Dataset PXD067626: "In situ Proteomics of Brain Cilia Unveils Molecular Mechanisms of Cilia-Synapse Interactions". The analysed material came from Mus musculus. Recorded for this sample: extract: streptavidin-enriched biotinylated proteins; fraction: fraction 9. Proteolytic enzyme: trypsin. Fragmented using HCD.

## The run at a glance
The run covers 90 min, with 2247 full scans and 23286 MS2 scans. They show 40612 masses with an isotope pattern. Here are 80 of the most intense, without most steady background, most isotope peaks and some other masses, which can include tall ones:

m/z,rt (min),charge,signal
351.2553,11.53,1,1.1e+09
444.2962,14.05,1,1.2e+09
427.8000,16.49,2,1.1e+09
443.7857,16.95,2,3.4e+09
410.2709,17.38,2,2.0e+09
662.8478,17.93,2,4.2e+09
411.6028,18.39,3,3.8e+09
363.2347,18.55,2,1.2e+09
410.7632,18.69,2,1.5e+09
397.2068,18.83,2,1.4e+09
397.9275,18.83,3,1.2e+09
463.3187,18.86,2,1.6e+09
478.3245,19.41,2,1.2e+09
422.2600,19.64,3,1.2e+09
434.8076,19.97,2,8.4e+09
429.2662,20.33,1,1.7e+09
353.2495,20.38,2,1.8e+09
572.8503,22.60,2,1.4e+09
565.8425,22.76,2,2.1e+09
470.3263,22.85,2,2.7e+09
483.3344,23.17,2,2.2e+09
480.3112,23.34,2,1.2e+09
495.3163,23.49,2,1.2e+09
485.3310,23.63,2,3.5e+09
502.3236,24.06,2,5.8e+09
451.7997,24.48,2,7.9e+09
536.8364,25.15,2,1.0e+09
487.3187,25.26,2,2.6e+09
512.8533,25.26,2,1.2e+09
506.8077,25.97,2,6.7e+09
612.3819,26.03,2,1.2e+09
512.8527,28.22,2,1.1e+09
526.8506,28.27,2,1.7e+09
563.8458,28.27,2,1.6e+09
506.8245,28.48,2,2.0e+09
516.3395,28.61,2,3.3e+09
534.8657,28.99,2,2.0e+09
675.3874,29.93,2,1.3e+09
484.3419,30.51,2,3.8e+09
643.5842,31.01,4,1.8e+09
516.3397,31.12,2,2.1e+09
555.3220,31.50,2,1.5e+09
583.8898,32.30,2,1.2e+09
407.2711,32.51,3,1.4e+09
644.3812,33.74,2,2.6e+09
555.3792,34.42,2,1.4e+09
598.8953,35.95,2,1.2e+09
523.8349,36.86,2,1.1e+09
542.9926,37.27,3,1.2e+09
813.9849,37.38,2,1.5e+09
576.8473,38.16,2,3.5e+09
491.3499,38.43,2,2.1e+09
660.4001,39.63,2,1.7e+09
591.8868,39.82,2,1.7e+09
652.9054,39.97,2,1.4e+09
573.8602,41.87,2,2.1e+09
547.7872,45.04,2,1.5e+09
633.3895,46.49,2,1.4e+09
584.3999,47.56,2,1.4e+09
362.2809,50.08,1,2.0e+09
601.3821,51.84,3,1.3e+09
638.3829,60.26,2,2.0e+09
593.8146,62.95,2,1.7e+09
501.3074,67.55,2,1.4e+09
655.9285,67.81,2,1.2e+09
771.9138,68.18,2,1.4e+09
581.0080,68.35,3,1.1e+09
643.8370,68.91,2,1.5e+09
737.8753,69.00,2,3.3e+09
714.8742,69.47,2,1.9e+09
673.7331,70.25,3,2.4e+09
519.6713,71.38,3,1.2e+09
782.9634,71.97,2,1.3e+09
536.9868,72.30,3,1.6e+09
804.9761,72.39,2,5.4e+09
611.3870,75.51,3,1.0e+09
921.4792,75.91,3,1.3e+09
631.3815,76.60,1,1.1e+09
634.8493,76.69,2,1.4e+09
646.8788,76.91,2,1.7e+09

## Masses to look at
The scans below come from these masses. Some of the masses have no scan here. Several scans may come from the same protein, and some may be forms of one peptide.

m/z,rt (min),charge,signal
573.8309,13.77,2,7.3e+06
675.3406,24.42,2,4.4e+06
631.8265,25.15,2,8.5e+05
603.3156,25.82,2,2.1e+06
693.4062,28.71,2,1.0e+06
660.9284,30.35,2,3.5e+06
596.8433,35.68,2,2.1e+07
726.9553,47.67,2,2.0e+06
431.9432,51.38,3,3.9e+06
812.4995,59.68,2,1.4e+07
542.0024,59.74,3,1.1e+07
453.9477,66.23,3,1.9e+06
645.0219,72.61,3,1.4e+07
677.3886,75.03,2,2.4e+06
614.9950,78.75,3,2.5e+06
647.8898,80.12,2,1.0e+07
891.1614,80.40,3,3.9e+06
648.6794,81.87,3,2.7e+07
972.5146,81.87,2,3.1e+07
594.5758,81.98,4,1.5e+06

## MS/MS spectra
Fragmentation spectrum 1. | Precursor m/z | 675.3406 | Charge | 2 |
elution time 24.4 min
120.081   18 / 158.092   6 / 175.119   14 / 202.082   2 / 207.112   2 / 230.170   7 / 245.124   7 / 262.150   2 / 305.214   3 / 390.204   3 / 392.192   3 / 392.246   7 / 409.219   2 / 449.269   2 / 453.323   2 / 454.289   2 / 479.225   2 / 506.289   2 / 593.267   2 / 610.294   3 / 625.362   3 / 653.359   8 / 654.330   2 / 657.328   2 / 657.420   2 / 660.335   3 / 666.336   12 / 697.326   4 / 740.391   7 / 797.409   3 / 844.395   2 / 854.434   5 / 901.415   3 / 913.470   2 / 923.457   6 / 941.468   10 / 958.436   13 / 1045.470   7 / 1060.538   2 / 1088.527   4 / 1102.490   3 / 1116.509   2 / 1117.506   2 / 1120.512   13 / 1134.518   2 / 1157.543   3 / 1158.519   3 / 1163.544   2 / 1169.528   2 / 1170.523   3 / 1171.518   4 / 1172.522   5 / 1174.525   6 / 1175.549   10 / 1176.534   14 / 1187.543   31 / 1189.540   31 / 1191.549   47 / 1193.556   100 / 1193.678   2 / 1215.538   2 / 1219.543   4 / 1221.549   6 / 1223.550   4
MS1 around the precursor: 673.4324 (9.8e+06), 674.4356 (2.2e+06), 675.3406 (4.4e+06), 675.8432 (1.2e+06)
Ion assignments: {"175.119": "y1 +R", "262.150": "y2 +S", "409.219": "y3 +F", "610.294": "y6 +GGS", "697.326": "y7 +S", "844.395": "y8 +F", "901.415": "y9 +G", "958.436": "y10 +G", "392.246": "b1 +[TMTpro]-S", "449.269": "b2 +G", "506.289": "b3 +G", "653.359": "b4 +F", "740.391": "b5 +S", "797.409": "b6 +G", "854.434": "b7 +G", "941.468": "b8 +S", "1088.527": "b9 +F", "158.092": "y1-NH3", "245.124": "y2-NH3", "392.192": "y3-NH3", "479.225": "y4-NH3", "593.267": "y6-NH3", "923.457": "b8-H2O", "1157.543": "b10-H2O", "625.362": "a4", "913.470": "a8", "1060.538": "a9", "666.336": "parent-H2O 2+", "202.082": "internal SGG", "120.081": "imm. F", "305.214": "tag ion"}
Peptide: [TMTpro]-SGGFSGGSFSR
Confidence in the match: almost certain
Source protein: Keratin, type I cytoskeletal 10 (KRT10, P13645, Homo sapiens) (or a close relative), a common contaminant

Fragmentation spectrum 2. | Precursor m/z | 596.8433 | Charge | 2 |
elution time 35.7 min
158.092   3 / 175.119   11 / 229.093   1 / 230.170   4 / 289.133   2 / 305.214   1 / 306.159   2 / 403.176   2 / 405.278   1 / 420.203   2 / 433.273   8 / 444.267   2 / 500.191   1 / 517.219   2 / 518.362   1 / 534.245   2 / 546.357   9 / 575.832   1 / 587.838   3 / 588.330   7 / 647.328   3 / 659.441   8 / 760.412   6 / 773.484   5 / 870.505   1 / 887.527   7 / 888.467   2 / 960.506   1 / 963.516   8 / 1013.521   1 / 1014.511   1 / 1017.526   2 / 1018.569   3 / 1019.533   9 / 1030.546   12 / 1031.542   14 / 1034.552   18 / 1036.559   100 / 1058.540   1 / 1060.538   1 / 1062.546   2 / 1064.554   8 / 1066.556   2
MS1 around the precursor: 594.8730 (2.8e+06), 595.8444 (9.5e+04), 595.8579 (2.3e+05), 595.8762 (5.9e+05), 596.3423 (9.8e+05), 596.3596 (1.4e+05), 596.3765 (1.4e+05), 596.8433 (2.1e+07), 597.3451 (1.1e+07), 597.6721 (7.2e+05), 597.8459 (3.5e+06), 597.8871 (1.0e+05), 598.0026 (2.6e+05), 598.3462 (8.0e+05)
Ion assignments: {"175.119": "y1 +R", "306.159": "y2 +M", "420.203": "y3 +N", "534.245": "y4 +N", "647.328": "y5 +L", "760.412": "y6 +L", "433.273": "b1 +[TMTpro]-Q", "546.357": "b2 +L", "659.441": "b3 +L", "773.484": "b4 +N", "887.527": "b5 +N", "1018.569": "b6 +M", "158.092": "y1-NH3", "289.133": "y2-NH3", "403.176": "y3-NH3", "517.219": "y4-NH3", "870.505": "b5-NH3", "405.278": "a1", "518.362": "a2", "587.838": "parent-H2O 2+", "588.330": "parent-NH3 2+", "305.214": "tag ion"}
Peptide: [TMTpro]-QLLNNMR
Confidence in the match: almost certain
Source protein: Keratin, type I cytoskeletal 10 (KRT10, P13645, Homo sapiens) (or a close relative), a common contaminant

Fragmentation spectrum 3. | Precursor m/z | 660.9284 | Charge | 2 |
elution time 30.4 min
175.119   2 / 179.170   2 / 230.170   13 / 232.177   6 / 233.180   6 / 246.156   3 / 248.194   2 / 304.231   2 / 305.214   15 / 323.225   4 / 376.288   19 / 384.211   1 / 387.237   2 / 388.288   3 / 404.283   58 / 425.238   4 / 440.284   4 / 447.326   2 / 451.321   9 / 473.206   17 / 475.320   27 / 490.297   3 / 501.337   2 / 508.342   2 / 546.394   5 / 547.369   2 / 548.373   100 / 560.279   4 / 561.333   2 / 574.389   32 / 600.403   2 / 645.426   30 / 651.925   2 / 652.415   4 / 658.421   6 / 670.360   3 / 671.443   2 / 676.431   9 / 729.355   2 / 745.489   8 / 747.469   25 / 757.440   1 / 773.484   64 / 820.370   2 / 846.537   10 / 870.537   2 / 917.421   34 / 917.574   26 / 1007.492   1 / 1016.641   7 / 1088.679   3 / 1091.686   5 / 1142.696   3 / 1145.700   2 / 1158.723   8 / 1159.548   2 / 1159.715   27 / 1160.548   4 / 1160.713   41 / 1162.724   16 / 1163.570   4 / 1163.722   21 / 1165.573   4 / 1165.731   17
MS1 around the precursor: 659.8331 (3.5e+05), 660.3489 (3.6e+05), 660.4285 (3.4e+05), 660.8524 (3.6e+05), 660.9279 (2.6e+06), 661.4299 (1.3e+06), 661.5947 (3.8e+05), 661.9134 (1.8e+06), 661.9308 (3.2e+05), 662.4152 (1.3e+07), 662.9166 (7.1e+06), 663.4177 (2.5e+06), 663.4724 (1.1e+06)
Ion assignments: {"451.321": "y1 +K[TMTpro]", "548.373": "y2 +P", "676.431": "y3 +Q", "747.469": "y4 +A", "846.537": "y5 +V", "917.574": "y6 +A", "404.283": "b1 +[TMTpro]-V", "475.320": "b2 +A", "574.389": "b3 +V", "645.426": "b4 +A", "773.484": "b5 +Q", "870.537": "b6 +P", "658.421": "y3-H2O", "376.288": "a1", "447.326": "a2", "546.394": "a3", "745.489": "a5", "651.925": "parent-H2O 2+", "652.415": "parent-NH3 2+", "305.214": "tag ion"}
Peptide: [TMTpro]-VAVAQPK[TMTpro]
Confidence in the match: almost certain
Source protein: Electrogenic aspartate/glutamate antiporter SLC25A12, mitochondrial (Slc25a12, Q8BH59)

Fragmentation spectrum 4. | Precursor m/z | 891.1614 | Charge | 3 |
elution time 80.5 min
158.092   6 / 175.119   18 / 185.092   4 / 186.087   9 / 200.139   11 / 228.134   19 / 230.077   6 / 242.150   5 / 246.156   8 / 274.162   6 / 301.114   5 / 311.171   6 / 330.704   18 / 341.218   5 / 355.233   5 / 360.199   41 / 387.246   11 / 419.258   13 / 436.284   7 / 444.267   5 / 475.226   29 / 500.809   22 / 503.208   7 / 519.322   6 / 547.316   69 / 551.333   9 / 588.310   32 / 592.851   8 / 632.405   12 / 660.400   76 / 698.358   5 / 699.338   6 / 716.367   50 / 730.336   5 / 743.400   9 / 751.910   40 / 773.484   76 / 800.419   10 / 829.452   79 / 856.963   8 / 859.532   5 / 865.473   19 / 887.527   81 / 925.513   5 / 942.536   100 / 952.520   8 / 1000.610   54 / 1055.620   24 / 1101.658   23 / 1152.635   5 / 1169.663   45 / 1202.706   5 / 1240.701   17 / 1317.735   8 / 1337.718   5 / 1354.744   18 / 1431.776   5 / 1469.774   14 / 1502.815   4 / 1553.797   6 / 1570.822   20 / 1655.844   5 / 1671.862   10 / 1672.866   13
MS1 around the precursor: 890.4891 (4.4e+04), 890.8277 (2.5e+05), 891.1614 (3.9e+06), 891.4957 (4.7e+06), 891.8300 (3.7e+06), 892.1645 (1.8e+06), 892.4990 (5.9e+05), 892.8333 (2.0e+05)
Ion assignments: {"175.119": "y1 +R", "246.156": "y2 +A", "360.199": "y3 +N", "475.226": "y4 +D", "588.310": "y5 +I", "716.367": "y6 +Q", "829.452": "y7 +L", "942.536": "y8 +L", "1055.620": "y9 +I", "1169.663": "y10 +N", "1240.701": "y11 +A", "1354.744": "y12 +N", "1469.774": "y13 +D", "1570.822": "y14 +T", "1671.862": "y15 +T", "419.258": "b1 +[TMTpro]-N", "547.316": "b2 +Q", "660.400": "b3 +I", "773.484": "b4 +L", "887.527": "b5 +N", "1000.610": "b6 +L", "1101.658": "b7 +T", "1202.706": "b8 +T", "1317.735": "b9 +D", "1431.776": "b10 +N", "1502.815": "b11 +A", "158.092": "y1-NH3", "698.358": "y6-H2O", "699.338": "y6-NH3", "925.513": "y8-NH3", "1152.635": "y10-NH3", "1337.718": "y12-NH3", "1553.797": "y14-NH3", "519.322": "a2", "632.405": "a3", "859.532": "a5", "186.087": "internal NA", "200.139": "internal LN-CO", "228.134": "internal LN", "230.077": "internal DN", "242.150": "internal QI", "301.114": "internal DNA", "341.218": "internal ILN", "355.233": "internal QIL", "1672.866": "y15 M+1"}
Peptide: [TMTpro]-NQILNLTTDNANILLQIDNAR
Confidence in the match: almost certain
Source protein: Keratin, type I cytoskeletal 10 (KRT10, P13645, Homo sapiens) (or a close relative), a common contaminant

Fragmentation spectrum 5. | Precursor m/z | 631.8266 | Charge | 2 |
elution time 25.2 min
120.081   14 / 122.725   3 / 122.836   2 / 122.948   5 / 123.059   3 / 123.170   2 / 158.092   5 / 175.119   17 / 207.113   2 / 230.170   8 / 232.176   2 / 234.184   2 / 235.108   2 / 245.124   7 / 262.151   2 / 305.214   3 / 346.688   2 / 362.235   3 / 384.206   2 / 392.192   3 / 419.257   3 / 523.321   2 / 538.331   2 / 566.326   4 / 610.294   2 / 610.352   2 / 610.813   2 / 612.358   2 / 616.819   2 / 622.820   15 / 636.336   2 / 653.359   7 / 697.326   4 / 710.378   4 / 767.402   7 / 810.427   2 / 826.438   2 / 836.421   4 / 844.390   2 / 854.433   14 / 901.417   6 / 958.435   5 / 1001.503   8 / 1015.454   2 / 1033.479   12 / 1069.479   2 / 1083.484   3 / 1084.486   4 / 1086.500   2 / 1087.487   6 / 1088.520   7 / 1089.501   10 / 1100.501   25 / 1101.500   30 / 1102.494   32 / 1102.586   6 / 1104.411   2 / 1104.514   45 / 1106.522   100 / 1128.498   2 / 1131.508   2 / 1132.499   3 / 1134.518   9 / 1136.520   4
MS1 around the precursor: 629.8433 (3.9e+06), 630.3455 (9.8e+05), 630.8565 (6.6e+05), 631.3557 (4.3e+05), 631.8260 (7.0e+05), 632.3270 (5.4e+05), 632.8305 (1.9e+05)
Against scan 1, the neutral mass is about 87.03 Da lighter. Recurring here: that scan's y1, y2, y6, y7, y8 and y9. Moved by the same mass: that scan's b2 to 362.235 (b1 here), b3 to 419.257 (b2 here), b4 to 566.326 (b3 here), b5 to 653.359 (b4 here), b6 to 710.378 (b5 here).
Ion assignments: {"175.119": "y1 +R", "262.151": "y2 +S", "610.294": "y6", "697.326": "y7 +S", "844.390": "y8 +F", "901.417": "y9 +G", "362.235": "b1 +[TMTpro]-G", "419.257": "b2 +G", "566.326": "b3 +F", "653.359": "b4 +S", "710.378": "b5 +G", "767.402": "b6 +G", "854.433": "b7 +S", "1001.503": "b8 +F", "158.092": "y1-NH3", "245.124": "y2-NH3", "392.192": "y3-NH3", "836.421": "b7-H2O", "538.331": "a3", "826.438": "a7", "622.820": "parent-H2O 2+", "120.081": "imm. F", "305.214": "tag ion"}
Peptide: [TMTpro]-GGFSGGSFSR
Confidence in the match: almost certain
Source protein: Keratin, type I cytoskeletal 10 (KRT10, P13645, Homo sapiens) (or a close relative), a common contaminant

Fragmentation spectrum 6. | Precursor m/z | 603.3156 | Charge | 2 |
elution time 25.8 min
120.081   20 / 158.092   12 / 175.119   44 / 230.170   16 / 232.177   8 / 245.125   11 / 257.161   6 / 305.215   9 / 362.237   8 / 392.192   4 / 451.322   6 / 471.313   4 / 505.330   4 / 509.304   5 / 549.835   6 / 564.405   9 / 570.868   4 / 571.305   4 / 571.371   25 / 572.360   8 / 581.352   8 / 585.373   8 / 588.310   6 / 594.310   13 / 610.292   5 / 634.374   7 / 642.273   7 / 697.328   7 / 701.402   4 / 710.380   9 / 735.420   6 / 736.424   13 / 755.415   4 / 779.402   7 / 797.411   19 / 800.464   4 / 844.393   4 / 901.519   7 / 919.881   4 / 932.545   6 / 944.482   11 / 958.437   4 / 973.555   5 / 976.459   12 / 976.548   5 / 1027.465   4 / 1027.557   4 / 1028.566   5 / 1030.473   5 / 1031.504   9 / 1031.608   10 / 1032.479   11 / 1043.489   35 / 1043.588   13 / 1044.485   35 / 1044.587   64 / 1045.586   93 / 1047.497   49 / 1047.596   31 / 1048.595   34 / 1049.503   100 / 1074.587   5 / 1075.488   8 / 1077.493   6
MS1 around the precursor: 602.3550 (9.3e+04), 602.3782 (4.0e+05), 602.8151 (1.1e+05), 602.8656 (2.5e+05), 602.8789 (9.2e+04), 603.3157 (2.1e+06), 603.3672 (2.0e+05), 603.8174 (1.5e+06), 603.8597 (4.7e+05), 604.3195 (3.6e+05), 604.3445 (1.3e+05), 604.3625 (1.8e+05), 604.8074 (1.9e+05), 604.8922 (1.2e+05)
Relative to scan 5, this peptide measures about 57.02 Da lighter. The peaks in common include scan 5's b1, y1, y6, y7 and y8. Shifted by that mass: scan 5's b3 to 509.304 (b2 here), b6 to 710.380 (b5 here), b7 to 797.411 (b6 here), b8 to 944.482 (b7 here).
Ion assignments: {"175.119": "y1 +R", "610.292": "y6", "697.328": "y7 +S", "844.393": "y8 +F", "362.237": "b1 +[TMTpro]-G", "509.304": "b2 +F", "710.380": "b5 +SGG", "797.411": "b6 +S", "944.482": "b7 +F", "1031.504": "b8 +S", "158.092": "y1-NH3", "245.125": "y2-NH3", "392.192": "y3-NH3", "779.402": "b6-H2O", "594.310": "parent-H2O 2+", "120.081": "imm. F", "305.215": "tag ion"}
Peptide: [TMTpro]-GFSGGSFSR
Confidence in the match: almost certain
Source protein: Keratin, type I cytoskeletal 10 (KRT10, P13645, Homo sapiens) (or a close relative), a common contaminant

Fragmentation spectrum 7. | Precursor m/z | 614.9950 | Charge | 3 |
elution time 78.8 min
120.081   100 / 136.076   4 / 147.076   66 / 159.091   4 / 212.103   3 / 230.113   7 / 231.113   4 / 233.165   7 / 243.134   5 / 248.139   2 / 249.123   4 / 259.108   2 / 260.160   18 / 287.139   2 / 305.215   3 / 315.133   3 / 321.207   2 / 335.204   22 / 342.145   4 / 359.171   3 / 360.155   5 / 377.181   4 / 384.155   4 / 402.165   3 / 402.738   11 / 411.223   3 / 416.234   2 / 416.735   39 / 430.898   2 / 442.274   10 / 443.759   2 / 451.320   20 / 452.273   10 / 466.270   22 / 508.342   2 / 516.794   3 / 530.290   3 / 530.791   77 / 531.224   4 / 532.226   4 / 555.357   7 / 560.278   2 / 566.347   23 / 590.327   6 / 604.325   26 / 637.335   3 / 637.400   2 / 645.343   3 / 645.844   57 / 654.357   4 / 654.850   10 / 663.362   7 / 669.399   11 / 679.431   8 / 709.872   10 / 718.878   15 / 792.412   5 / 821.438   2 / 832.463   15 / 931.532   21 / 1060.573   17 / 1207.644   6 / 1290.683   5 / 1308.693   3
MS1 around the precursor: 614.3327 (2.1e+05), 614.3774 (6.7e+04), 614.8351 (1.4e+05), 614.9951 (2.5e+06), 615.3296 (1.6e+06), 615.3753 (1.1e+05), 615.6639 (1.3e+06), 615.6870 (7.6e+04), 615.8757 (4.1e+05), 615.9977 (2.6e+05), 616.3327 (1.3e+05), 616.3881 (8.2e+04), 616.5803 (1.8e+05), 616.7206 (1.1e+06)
Ion assignments: {"147.076": "y1 +Q", "260.160": "y2 +L", "442.274": "b1 +[TMTpro]-H", "555.357": "b2 +L", "669.399": "b3 +N", "335.204": "b3 2+", "832.463": "b4 +Y", "416.735": "b4 2+", "931.532": "b5 +V", "466.270": "b5 2+", "1060.573": "b6 +E", "530.791": "b6 2+", "1207.644": "b7 +F", "604.325": "b7 2+", "1308.693": "b8 +T", "654.850": "b8 2+", "718.878": "b9 2+ +Q", "792.412": "b10 2+ +F", "243.134": "y2-NH3", "1290.683": "b8-H2O", "645.844": "b8-H2O 2+", "709.872": "b9-H2O 2+", "212.103": "internal TQ-H2O", "230.113": "internal TQ", "231.113": "internal FT-H2O", "249.123": "internal FT", "377.181": "internal NYV", "120.081": "imm. F", "136.076": "imm. Y", "305.215": "tag ion"}
Peptide: [TMTpro]-HLNYVEFTQFLQ
Confidence in the match: almost certain
Source protein: Electrogenic aspartate/glutamate antiporter SLC25A12, mitochondrial (Slc25a12, Q8BH59)

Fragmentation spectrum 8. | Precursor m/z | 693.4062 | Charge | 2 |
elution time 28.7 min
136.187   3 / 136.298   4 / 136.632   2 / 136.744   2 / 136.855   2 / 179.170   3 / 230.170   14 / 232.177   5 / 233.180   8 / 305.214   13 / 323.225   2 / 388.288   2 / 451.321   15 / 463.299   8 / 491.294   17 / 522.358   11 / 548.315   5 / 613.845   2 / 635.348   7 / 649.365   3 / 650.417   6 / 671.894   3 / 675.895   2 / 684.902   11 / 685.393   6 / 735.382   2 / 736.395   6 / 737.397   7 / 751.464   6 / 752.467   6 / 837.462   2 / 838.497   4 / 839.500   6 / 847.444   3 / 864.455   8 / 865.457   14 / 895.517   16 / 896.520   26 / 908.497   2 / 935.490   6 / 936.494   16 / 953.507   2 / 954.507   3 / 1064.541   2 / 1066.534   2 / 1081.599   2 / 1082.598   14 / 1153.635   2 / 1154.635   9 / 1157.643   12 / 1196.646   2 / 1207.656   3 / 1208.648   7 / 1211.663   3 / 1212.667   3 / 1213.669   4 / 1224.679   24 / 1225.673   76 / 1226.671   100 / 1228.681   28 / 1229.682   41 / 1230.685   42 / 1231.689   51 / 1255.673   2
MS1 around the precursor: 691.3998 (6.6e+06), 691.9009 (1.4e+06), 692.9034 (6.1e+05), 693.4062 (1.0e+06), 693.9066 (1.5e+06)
Ion assignments: {"451.321": "y1 +K[TMTpro]", "522.358": "y2 +A", "650.417": "y3 +Q", "751.464": "y4 +T", "838.497": "y5 +S", "895.517": "y6 +G", "491.294": "b1 +[TMTpro]-W", "548.315": "b2 +G", "635.348": "b3 +S", "736.395": "b4 +T", "864.455": "b5 +Q", "935.490": "b6 +A", "463.299": "a1", "305.214": "tag ion"}
Peptide: [TMTpro]-WGSTQAK[TMTpro]
Confidence in the match: almost certain
Source protein: Disco-interacting protein 2 homolog B (Dip2b, Q3UH60)

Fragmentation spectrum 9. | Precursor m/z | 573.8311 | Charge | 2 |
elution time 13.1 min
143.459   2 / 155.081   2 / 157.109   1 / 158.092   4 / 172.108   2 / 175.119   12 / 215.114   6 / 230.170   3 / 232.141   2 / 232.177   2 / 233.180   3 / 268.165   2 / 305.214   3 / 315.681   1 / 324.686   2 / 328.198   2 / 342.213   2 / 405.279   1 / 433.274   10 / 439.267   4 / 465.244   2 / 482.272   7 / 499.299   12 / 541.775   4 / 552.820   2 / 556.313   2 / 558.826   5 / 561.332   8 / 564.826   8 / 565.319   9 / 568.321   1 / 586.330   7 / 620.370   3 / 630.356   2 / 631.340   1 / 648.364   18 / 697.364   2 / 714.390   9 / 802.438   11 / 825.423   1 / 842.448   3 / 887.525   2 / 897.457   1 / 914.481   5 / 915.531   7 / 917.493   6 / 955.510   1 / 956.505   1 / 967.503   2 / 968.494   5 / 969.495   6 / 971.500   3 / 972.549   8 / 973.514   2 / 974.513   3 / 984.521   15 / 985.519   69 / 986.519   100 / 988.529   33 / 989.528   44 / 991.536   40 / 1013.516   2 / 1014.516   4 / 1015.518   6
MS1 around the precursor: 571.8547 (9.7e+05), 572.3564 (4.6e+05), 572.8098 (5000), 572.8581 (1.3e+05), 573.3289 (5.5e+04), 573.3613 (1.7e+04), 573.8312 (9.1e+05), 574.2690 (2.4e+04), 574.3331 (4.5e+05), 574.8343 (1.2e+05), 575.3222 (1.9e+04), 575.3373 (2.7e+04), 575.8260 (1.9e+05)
Ion assignments: {"175.119": "y1 +R", "232.141": "y2 +G", "499.299": "y5 +PGL", "586.330": "y6 +S", "714.390": "y7 +Q", "433.274": "b1 +[TMTpro]-Q", "561.332": "b2 +Q", "648.364": "b3 +S", "802.438": "b5 +PG", "915.531": "b6 +L", "972.549": "b7 +G", "157.109": "y1-H2O", "158.092": "y1-NH3", "215.114": "y2-NH3", "328.198": "y3-NH3", "482.272": "y5-NH3", "568.321": "y6-H2O", "697.364": "y7-NH3", "630.356": "b3-H2O", "631.340": "b3-NH3", "955.510": "b7-NH3", "405.279": "a1", "620.370": "a3", "887.525": "a6", "564.826": "parent-H2O 2+", "565.319": "parent-NH3 2+", "268.165": "internal PGL", "305.214": "tag ion", "956.505": "b7-NH3 M+1"}
Peptide: [TMTpro]-QQSPGLGR
Confidence in the match: almost certain
Source protein: Electrogenic aspartate/glutamate antiporter SLC25A12, mitochondrial (Slc25a12, Q8BH59)

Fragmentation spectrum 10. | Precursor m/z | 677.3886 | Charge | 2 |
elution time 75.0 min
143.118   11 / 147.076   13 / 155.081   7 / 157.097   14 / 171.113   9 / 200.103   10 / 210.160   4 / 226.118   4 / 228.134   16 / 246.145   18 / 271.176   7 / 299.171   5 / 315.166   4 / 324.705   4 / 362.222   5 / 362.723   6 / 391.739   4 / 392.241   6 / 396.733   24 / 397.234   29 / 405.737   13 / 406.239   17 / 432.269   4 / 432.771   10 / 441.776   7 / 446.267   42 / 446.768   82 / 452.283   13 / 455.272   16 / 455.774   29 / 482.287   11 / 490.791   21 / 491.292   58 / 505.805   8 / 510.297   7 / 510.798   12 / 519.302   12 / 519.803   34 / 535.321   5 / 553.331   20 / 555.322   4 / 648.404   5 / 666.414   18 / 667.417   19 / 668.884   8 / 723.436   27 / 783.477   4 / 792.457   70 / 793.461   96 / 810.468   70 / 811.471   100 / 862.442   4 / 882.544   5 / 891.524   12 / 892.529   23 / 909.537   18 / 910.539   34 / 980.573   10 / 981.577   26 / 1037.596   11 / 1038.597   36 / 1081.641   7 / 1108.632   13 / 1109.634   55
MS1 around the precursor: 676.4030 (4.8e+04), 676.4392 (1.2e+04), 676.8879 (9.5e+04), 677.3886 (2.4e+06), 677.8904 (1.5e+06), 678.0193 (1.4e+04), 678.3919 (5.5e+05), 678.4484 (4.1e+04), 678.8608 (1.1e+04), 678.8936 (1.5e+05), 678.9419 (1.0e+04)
Ion assignments: {"147.076": "y2 +GA", "246.145": "y3 +V", "452.283": "b1 +[TMTpro]-F", "553.331": "b2 +T", "666.414": "b3 +L", "723.436": "b4 +G", "810.468": "b5 +S", "909.537": "b6 +V", "980.573": "b7 +A", "1037.596": "b8 +G", "1108.632": "b9 +A", "228.134": "y3-H2O", "299.171": "y4-H2O", "535.321": "b2-H2O", "648.404": "b3-H2O", "792.457": "b5-H2O", "891.524": "b6-H2O", "200.103": "internal AGA", "315.166": "internal GSVA"}
Peptide: [TMTpro]-FTLGSVAGAVGA
Confidence in the match: almost certain
Source protein: Electrogenic aspartate/glutamate antiporter SLC25A12, mitochondrial (Slc25a12, Q8BH59)

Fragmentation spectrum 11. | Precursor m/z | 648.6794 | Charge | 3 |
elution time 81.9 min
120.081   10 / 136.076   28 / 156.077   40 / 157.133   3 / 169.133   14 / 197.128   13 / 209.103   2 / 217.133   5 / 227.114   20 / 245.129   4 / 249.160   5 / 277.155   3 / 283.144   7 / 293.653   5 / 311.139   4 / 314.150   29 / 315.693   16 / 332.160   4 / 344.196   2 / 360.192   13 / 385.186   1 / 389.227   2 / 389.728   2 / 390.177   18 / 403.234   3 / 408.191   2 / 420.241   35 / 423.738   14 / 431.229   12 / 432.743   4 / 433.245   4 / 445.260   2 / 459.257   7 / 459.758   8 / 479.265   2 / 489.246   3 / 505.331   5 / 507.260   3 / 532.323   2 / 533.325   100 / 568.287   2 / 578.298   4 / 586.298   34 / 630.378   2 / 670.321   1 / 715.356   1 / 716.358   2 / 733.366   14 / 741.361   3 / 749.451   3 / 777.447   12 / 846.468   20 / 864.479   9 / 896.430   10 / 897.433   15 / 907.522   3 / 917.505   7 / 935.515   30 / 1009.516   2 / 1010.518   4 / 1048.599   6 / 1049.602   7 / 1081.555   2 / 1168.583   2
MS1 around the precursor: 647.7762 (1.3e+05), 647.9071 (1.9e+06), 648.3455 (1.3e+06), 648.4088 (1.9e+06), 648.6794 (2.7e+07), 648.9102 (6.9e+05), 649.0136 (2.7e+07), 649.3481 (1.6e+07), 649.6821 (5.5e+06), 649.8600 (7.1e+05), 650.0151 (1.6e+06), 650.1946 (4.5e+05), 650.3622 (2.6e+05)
Ion assignments: {"156.077": "y1 +H", "227.114": "y2 +A", "390.177": "y3 +Y", "489.246": "y4 +V", "245.129": "y4 2+", "586.298": "y5 +P", "293.653": "y5 2+", "733.366": "y6 +F", "896.430": "y7 +Y", "1009.516": "y8 +I", "420.241": "b1 +[TMTpro]-D", "533.325": "b2 +I", "630.378": "b3 +P", "777.447": "b4 +F", "864.479": "b5 +S", "935.515": "b6 +A", "1048.599": "b7 +I", "209.103": "y2-H2O", "846.468": "b5-H2O", "917.505": "b6-H2O", "505.331": "a2", "749.451": "a4", "907.522": "a6", "169.133": "internal PV-CO", "197.128": "internal PV", "249.160": "internal IY-CO", "277.155": "internal IY", "283.144": "internal YF-CO", "311.139": "internal YF", "314.150": "internal PFS-H2O", "332.160": "internal PFS", "344.196": "internal FPV", "360.192": "internal PVY", "408.191": "internal YFP", "431.229": "internal PVYA", "507.260": "internal YFPV", "120.081": "imm. F", "136.076": "imm. Y", "1049.602": "b7 M+1"}
Peptide: [TMTpro]-DIPFSAIYFPVYAH
Confidence in the match: almost certain
Source protein: Electrogenic aspartate/glutamate antiporter SLC25A12, mitochondrial (Slc25a12, Q8BH59)

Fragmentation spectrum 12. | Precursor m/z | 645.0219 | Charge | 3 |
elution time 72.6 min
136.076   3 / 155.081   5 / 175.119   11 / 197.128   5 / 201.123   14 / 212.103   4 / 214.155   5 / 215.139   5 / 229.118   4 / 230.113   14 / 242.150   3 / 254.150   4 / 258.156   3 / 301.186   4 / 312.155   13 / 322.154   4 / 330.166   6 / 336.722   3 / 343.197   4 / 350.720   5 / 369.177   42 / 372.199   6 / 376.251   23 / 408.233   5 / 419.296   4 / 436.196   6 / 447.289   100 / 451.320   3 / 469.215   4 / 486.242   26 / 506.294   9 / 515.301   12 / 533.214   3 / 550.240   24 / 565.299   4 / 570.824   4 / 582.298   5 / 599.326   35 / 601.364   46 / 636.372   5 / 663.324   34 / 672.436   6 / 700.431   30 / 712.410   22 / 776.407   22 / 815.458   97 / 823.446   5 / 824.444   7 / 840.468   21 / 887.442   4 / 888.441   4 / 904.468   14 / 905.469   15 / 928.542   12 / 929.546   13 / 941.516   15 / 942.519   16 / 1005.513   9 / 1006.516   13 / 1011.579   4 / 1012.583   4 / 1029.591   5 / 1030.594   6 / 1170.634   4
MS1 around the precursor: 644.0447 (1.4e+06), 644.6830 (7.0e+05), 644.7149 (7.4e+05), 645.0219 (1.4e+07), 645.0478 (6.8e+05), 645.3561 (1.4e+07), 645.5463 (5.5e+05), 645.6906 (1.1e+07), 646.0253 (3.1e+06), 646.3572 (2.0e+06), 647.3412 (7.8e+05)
Ion assignments: {"175.119": "y1 +R", "322.154": "y2 +M[Oxidation]", "436.196": "y3 +N", "550.240": "y4 +N", "663.324": "y5 +L", "776.407": "y6 +L", "904.468": "y7 +Q", "1005.513": "y8 +T", "376.251": "b1 +[TMTpro]-A", "447.289": "b2 +A", "601.364": "b4 +PG", "700.431": "b5 +V", "815.458": "b6 +D", "928.542": "b7 +L", "1029.591": "b8 +T", "258.156": "y2-CH4SO", "372.199": "y3-CH4SO", "486.242": "y4-CH4SO", "533.214": "y4-NH3", "599.326": "y5-CH4SO", "712.410": "y6-CH4SO", "840.468": "y7-CH4SO", "887.442": "y7-NH3", "941.516": "y8-CH4SO", "1011.579": "b8-H2O", "419.296": "a2", "672.436": "a5", "155.081": "internal PG", "197.128": "internal LT-H2O", "201.123": "internal DL-CO", "212.103": "internal TQ-H2O", "214.155": "internal QL-CO", "215.139": "internal LT", "229.118": "internal DL", "230.113": "internal TQ", "242.150": "internal QL", "254.150": "internal PGV", "312.155": "internal DLT-H2O", "330.166": "internal DLT", "343.197": "internal LTQ", "369.177": "internal PGVD", "905.469": "y7 M+1", "929.546": "b7 M+1", "942.519": "y8-CH4SO M+1", "1012.583": "b8-H2O M+1", "1030.594": "b8 M+1"}
Peptide: [TMTpro]-AAPGVDLTQLLNNM[Oxidation]R
Confidence in the match: almost certain
Source protein: Keratin, type I cytoskeletal 10 (KRT10, P13645, Homo sapiens) (or a close relative), a common contaminant

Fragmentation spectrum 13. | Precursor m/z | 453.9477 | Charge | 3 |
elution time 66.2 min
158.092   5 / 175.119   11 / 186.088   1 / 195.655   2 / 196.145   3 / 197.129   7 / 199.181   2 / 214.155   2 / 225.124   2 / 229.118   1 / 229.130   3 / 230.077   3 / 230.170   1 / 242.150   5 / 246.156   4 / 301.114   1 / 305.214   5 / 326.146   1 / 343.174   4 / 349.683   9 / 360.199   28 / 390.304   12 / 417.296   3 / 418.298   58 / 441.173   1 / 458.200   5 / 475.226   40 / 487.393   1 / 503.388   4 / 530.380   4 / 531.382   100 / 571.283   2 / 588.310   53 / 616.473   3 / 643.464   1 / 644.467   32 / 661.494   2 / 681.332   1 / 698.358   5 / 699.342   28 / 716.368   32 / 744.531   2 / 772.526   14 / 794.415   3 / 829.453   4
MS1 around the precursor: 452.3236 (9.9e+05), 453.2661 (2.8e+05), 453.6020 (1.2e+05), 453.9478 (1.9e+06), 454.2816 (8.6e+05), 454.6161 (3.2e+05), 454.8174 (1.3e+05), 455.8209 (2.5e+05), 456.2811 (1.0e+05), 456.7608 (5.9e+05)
Against scan 4, this peptide measures about 1311.64 Da lighter. Shared peaks include that scan's y1, y2, y3, y4, y5, y6 and y7.
Ion assignments: {"175.119": "y1 +R", "246.156": "y2 +A", "360.199": "y3 +N", "475.226": "y4 +D", "588.310": "y5 +I", "716.368": "y6 +Q", "829.453": "y7 +L", "418.298": "b1 +[TMTpro]-I", "531.382": "b2 +L", "644.467": "b3 +L", "772.526": "b4 +Q", "158.092": "y1-NH3", "229.130": "y2-NH3", "343.174": "y3-NH3", "458.200": "y4-NH3", "571.283": "y5-NH3", "698.358": "y6-H2O", "699.342": "y6-NH3", "349.683": "y6-H2O 2+", "390.304": "a1", "503.388": "a2", "616.473": "a3", "744.531": "a4", "186.088": "internal NA", "214.155": "internal LQ-CO", "229.118": "internal ID", "230.077": "internal DN", "242.150": "internal LQ", "301.114": "internal DNA", "305.214": "tag ion"}
Peptide: [TMTpro]-ILLQIDNAR
Confidence in the match: highly likely
Also possible: [TMTpro]-IILQIDNAR (less likely)
The sequence fits with Ile and with Leu.
Source protein: Keratin, type I cytoskeletal 10 (KRT10, P13645, Homo sapiens) (or a close relative), a common contaminant

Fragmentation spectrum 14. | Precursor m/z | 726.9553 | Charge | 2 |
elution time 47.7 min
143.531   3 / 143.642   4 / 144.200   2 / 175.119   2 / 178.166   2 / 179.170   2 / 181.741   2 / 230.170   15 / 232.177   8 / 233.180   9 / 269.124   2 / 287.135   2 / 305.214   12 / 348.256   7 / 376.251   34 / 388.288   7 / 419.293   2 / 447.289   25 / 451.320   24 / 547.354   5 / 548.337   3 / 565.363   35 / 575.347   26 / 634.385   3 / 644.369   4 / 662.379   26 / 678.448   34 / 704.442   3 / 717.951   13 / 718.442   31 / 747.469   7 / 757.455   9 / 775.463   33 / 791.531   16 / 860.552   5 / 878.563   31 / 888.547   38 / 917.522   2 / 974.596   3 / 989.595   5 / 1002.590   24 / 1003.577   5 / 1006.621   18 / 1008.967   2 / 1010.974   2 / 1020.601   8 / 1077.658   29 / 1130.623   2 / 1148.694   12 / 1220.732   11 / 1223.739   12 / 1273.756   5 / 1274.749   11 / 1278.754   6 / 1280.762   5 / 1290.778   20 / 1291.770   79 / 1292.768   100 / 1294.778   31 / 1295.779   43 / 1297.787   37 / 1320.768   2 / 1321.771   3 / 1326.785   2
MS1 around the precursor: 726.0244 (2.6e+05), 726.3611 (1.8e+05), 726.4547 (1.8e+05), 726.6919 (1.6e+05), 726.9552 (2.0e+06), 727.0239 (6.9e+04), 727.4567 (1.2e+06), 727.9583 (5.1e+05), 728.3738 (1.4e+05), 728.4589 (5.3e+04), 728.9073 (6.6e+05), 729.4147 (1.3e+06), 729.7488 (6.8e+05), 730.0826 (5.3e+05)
Ion assignments: {"451.320": "y1 +K[TMTpro]", "565.363": "y2 +N", "678.448": "y3 +L", "791.531": "y4 +L", "878.563": "y5 +S", "1006.621": "y6 +Q", "1077.658": "y7 +A", "376.251": "b1 +[TMTpro]-A", "447.289": "b2 +A", "575.347": "b3 +Q", "662.379": "b4 +S", "775.463": "b5 +L", "888.547": "b6 +L", "1002.590": "b7 +N", "548.337": "y2-NH3", "860.552": "y5-H2O", "989.595": "y6-NH3", "644.369": "b4-H2O", "757.455": "b5-H2O", "348.256": "a1", "419.293": "a2", "547.354": "a3", "634.385": "a4", "747.469": "a5", "974.596": "a7", "717.951": "parent-H2O 2+", "718.442": "parent-NH3 2+", "269.124": "internal AQS-H2O", "287.135": "internal AQS", "305.214": "tag ion"}
Peptide: [TMTpro]-AAQSLLNK[TMTpro]
Confidence in the match: almost certain
Source protein: ATP-dependent RNA helicase DDX19A (Ddx19a, Q61655)

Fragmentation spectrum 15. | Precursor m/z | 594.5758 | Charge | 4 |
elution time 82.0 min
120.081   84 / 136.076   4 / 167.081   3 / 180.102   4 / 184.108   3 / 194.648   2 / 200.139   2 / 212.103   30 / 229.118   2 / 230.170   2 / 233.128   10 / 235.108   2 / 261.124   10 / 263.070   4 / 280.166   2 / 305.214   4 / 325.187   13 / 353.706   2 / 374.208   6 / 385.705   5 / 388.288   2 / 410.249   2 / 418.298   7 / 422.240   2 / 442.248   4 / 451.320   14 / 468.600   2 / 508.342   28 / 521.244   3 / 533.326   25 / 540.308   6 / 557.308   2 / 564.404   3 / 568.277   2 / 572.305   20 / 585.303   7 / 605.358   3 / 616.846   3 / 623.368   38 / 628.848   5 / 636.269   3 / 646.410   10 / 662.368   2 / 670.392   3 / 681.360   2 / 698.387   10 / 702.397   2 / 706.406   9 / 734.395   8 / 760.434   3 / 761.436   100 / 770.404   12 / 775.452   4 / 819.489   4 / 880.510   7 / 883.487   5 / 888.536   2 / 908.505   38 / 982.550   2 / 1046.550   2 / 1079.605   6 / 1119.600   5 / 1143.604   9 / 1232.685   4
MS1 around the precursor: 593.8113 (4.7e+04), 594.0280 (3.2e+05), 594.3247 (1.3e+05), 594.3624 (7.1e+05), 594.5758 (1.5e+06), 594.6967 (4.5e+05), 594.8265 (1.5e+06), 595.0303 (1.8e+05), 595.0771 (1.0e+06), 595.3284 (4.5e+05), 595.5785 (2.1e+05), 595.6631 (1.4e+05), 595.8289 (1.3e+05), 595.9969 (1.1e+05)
Ion assignments: {"451.320": "y1 +K[TMTpro]", "508.342": "y2 +G", "623.368": "y3 +D", "770.404": "y4 +M[Oxidation]", "385.705": "y4 2+", "883.487": "y5 +L", "442.248": "y5 2+", "1046.550": "y6 +Y", "1143.604": "y7 +P", "572.305": "y7 2+", "628.848": "y8 2+ +L", "734.395": "y10 2+ +PN", "418.298": "b1 +[TMTpro]-L", "533.326": "b2 +D", "646.410": "b3 +L", "761.436": "b4 +D", "908.505": "b5 +F", "1119.600": "b7 +PN", "1232.685": "b8 +L", "605.358": "y3-H2O", "706.406": "y4-CH4SO", "353.706": "y4-CH4SO 2+", "819.489": "y5-CH4SO", "410.249": "y5-CH4SO 2+", "982.550": "y6-CH4SO", "1079.605": "y7-CH4SO", "540.308": "y7-CH4SO 2+", "702.397": "y10-CH4SO 2+", "880.510": "a5", "184.108": "internal PN-CO", "212.103": "internal PN", "229.118": "internal DL", "233.128": "internal PY-CO", "261.124": "internal PY", "263.070": "internal M[Oxidation]D", "325.187": "internal PNL", "374.208": "internal LPY", "422.240": "internal PNLP", "521.244": "internal PYLM[Oxidation]", "585.303": "internal PNLPY", "636.269": "internal PYLM[Oxidation]D", "698.387": "internal PNLPYL", "120.081": "imm. F", "136.076": "imm. Y", "305.214": "tag ion"}
Peptide: [TMTpro]-LDLDFPNLPYLM[Oxidation]DGK[TMTpro]
Confidence in the match: almost certain
Source protein: Glutathione S-transferase Mu 5 (Gstm5, P48774)

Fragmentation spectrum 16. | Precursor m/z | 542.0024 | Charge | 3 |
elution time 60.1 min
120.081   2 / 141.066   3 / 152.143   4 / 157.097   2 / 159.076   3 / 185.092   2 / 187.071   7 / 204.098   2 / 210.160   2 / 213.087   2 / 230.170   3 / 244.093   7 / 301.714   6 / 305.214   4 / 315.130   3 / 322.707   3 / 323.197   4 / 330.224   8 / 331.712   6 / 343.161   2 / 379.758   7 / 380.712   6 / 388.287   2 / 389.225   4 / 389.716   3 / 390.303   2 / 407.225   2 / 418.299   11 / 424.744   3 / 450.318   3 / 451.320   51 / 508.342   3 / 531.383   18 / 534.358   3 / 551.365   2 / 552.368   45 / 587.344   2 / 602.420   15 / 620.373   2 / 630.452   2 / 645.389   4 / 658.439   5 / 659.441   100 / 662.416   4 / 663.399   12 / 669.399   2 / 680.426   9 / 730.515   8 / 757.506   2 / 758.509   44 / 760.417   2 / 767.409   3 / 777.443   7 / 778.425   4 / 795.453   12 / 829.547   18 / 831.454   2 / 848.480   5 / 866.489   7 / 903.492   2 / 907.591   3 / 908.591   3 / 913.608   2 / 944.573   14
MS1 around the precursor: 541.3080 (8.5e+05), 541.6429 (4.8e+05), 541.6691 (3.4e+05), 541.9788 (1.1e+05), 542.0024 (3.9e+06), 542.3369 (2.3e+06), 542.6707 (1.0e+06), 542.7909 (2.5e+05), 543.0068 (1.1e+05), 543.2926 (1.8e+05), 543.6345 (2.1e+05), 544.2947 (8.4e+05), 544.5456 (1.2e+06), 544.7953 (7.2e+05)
Ion assignments: {"451.320": "y1 +K[TMTpro]", "552.368": "y2 +T", "680.426": "y3 +Q", "795.453": "y4 +D", "866.489": "y5 +A", "418.299": "b1 +[TMTpro]-L", "531.383": "b2 +L", "602.420": "b3 +A", "659.441": "b4 +G", "758.509": "b5 +V", "829.547": "b6 +A", "944.573": "b7 +D", "534.358": "y2-H2O", "662.416": "y3-H2O", "663.399": "y3-NH3", "331.712": "y3-H2O 2+", "777.443": "y4-H2O", "778.425": "y4-NH3", "389.225": "y4-H2O 2+", "389.716": "y4-NH3 2+", "848.480": "y5-H2O", "424.744": "y5-H2O 2+", "390.303": "a1", "730.515": "a5", "157.097": "internal GV", "159.076": "internal AD-CO", "187.071": "internal AD", "244.093": "internal DQ", "315.130": "internal ADQ", "343.161": "internal GVAD", "305.214": "tag ion"}
Peptide: [TMTpro]-LLAGVADQTK[TMTpro]
Confidence in the match: almost certain
Source protein: Electrogenic aspartate/glutamate antiporter SLC25A12, mitochondrial (Slc25a12, Q8BH59)

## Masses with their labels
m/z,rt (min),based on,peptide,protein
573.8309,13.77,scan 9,[TMTpro]-QQSPGLGR,Slc25a12
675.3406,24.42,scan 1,[TMTpro]-SGGFSGGSFSR,"KRT10 of Homo sapiens (or a close relative), a contaminant"
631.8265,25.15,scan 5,[TMTpro]-GGFSGGSFSR,"KRT10 of Homo sapiens (or a close relative), a contaminant"
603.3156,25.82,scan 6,[TMTpro]-GFSGGSFSR,"KRT10 of Homo sapiens (or a close relative), a contaminant"
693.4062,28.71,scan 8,[TMTpro]-WGSTQAK[TMTpro],Dip2b
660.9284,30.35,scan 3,[TMTpro]-VAVAQPK[TMTpro],Slc25a12
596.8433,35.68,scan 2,[TMTpro]-QLLNNMR,"KRT10 of Homo sapiens (or a close relative), a contaminant"
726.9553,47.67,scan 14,[TMTpro]-AAQSLLNK[TMTpro],Ddx19a
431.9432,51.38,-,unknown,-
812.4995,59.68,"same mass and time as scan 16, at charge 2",[TMTpro]-LLAGVADQTK[TMTpro],Slc25a12
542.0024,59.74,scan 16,[TMTpro]-LLAGVADQTK[TMTpro],Slc25a12
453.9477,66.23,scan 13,[TMTpro]-ILLQIDNAR,"KRT10 of Homo sapiens (or a close relative), a contaminant"
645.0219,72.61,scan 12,[TMTpro]-AAPGVDLTQLLNNM[Oxidation]R,"KRT10 of Homo sapiens (or a close relative), a contaminant"
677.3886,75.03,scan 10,[TMTpro]-FTLGSVAGAVGA,Slc25a12
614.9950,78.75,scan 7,[TMTpro]-HLNYVEFTQFLQ,Slc25a12
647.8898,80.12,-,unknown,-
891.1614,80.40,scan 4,[TMTpro]-NQILNLTTDNANILLQIDNAR,"KRT10 of Homo sapiens (or a close relative), a contaminant"
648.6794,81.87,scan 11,[TMTpro]-DIPFSAIYFPVYAH,Slc25a12
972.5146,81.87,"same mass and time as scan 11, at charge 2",[TMTpro]-DIPFSAIYFPVYAH,Slc25a12
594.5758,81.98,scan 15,[TMTpro]-LDLDFPNLPYLM[Oxidation]DGK[TMTpro],Gstm5

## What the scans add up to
- Scans 1, 2, 4, 5, 6, 12 and 13: 7 peptides of Keratin, type I cytoskeletal 10 (KRT10, P13645, Homo sapiens), a common contaminant. These scans cover residues 49-59, 208-228 and 308-322 of its 584 residues. 1 of the peptides could also come from a close relative.
- Scans 3, 7, 9, 10, 11 and 16: 6 peptides of Electrogenic aspartate/glutamate antiporter SLC25A12, mitochondrial (Slc25a12, Q8BH59). These scans cover residues 59-68, 144-155, 310-317, 330-341, 491-504 and 665-671 of its 677 residues.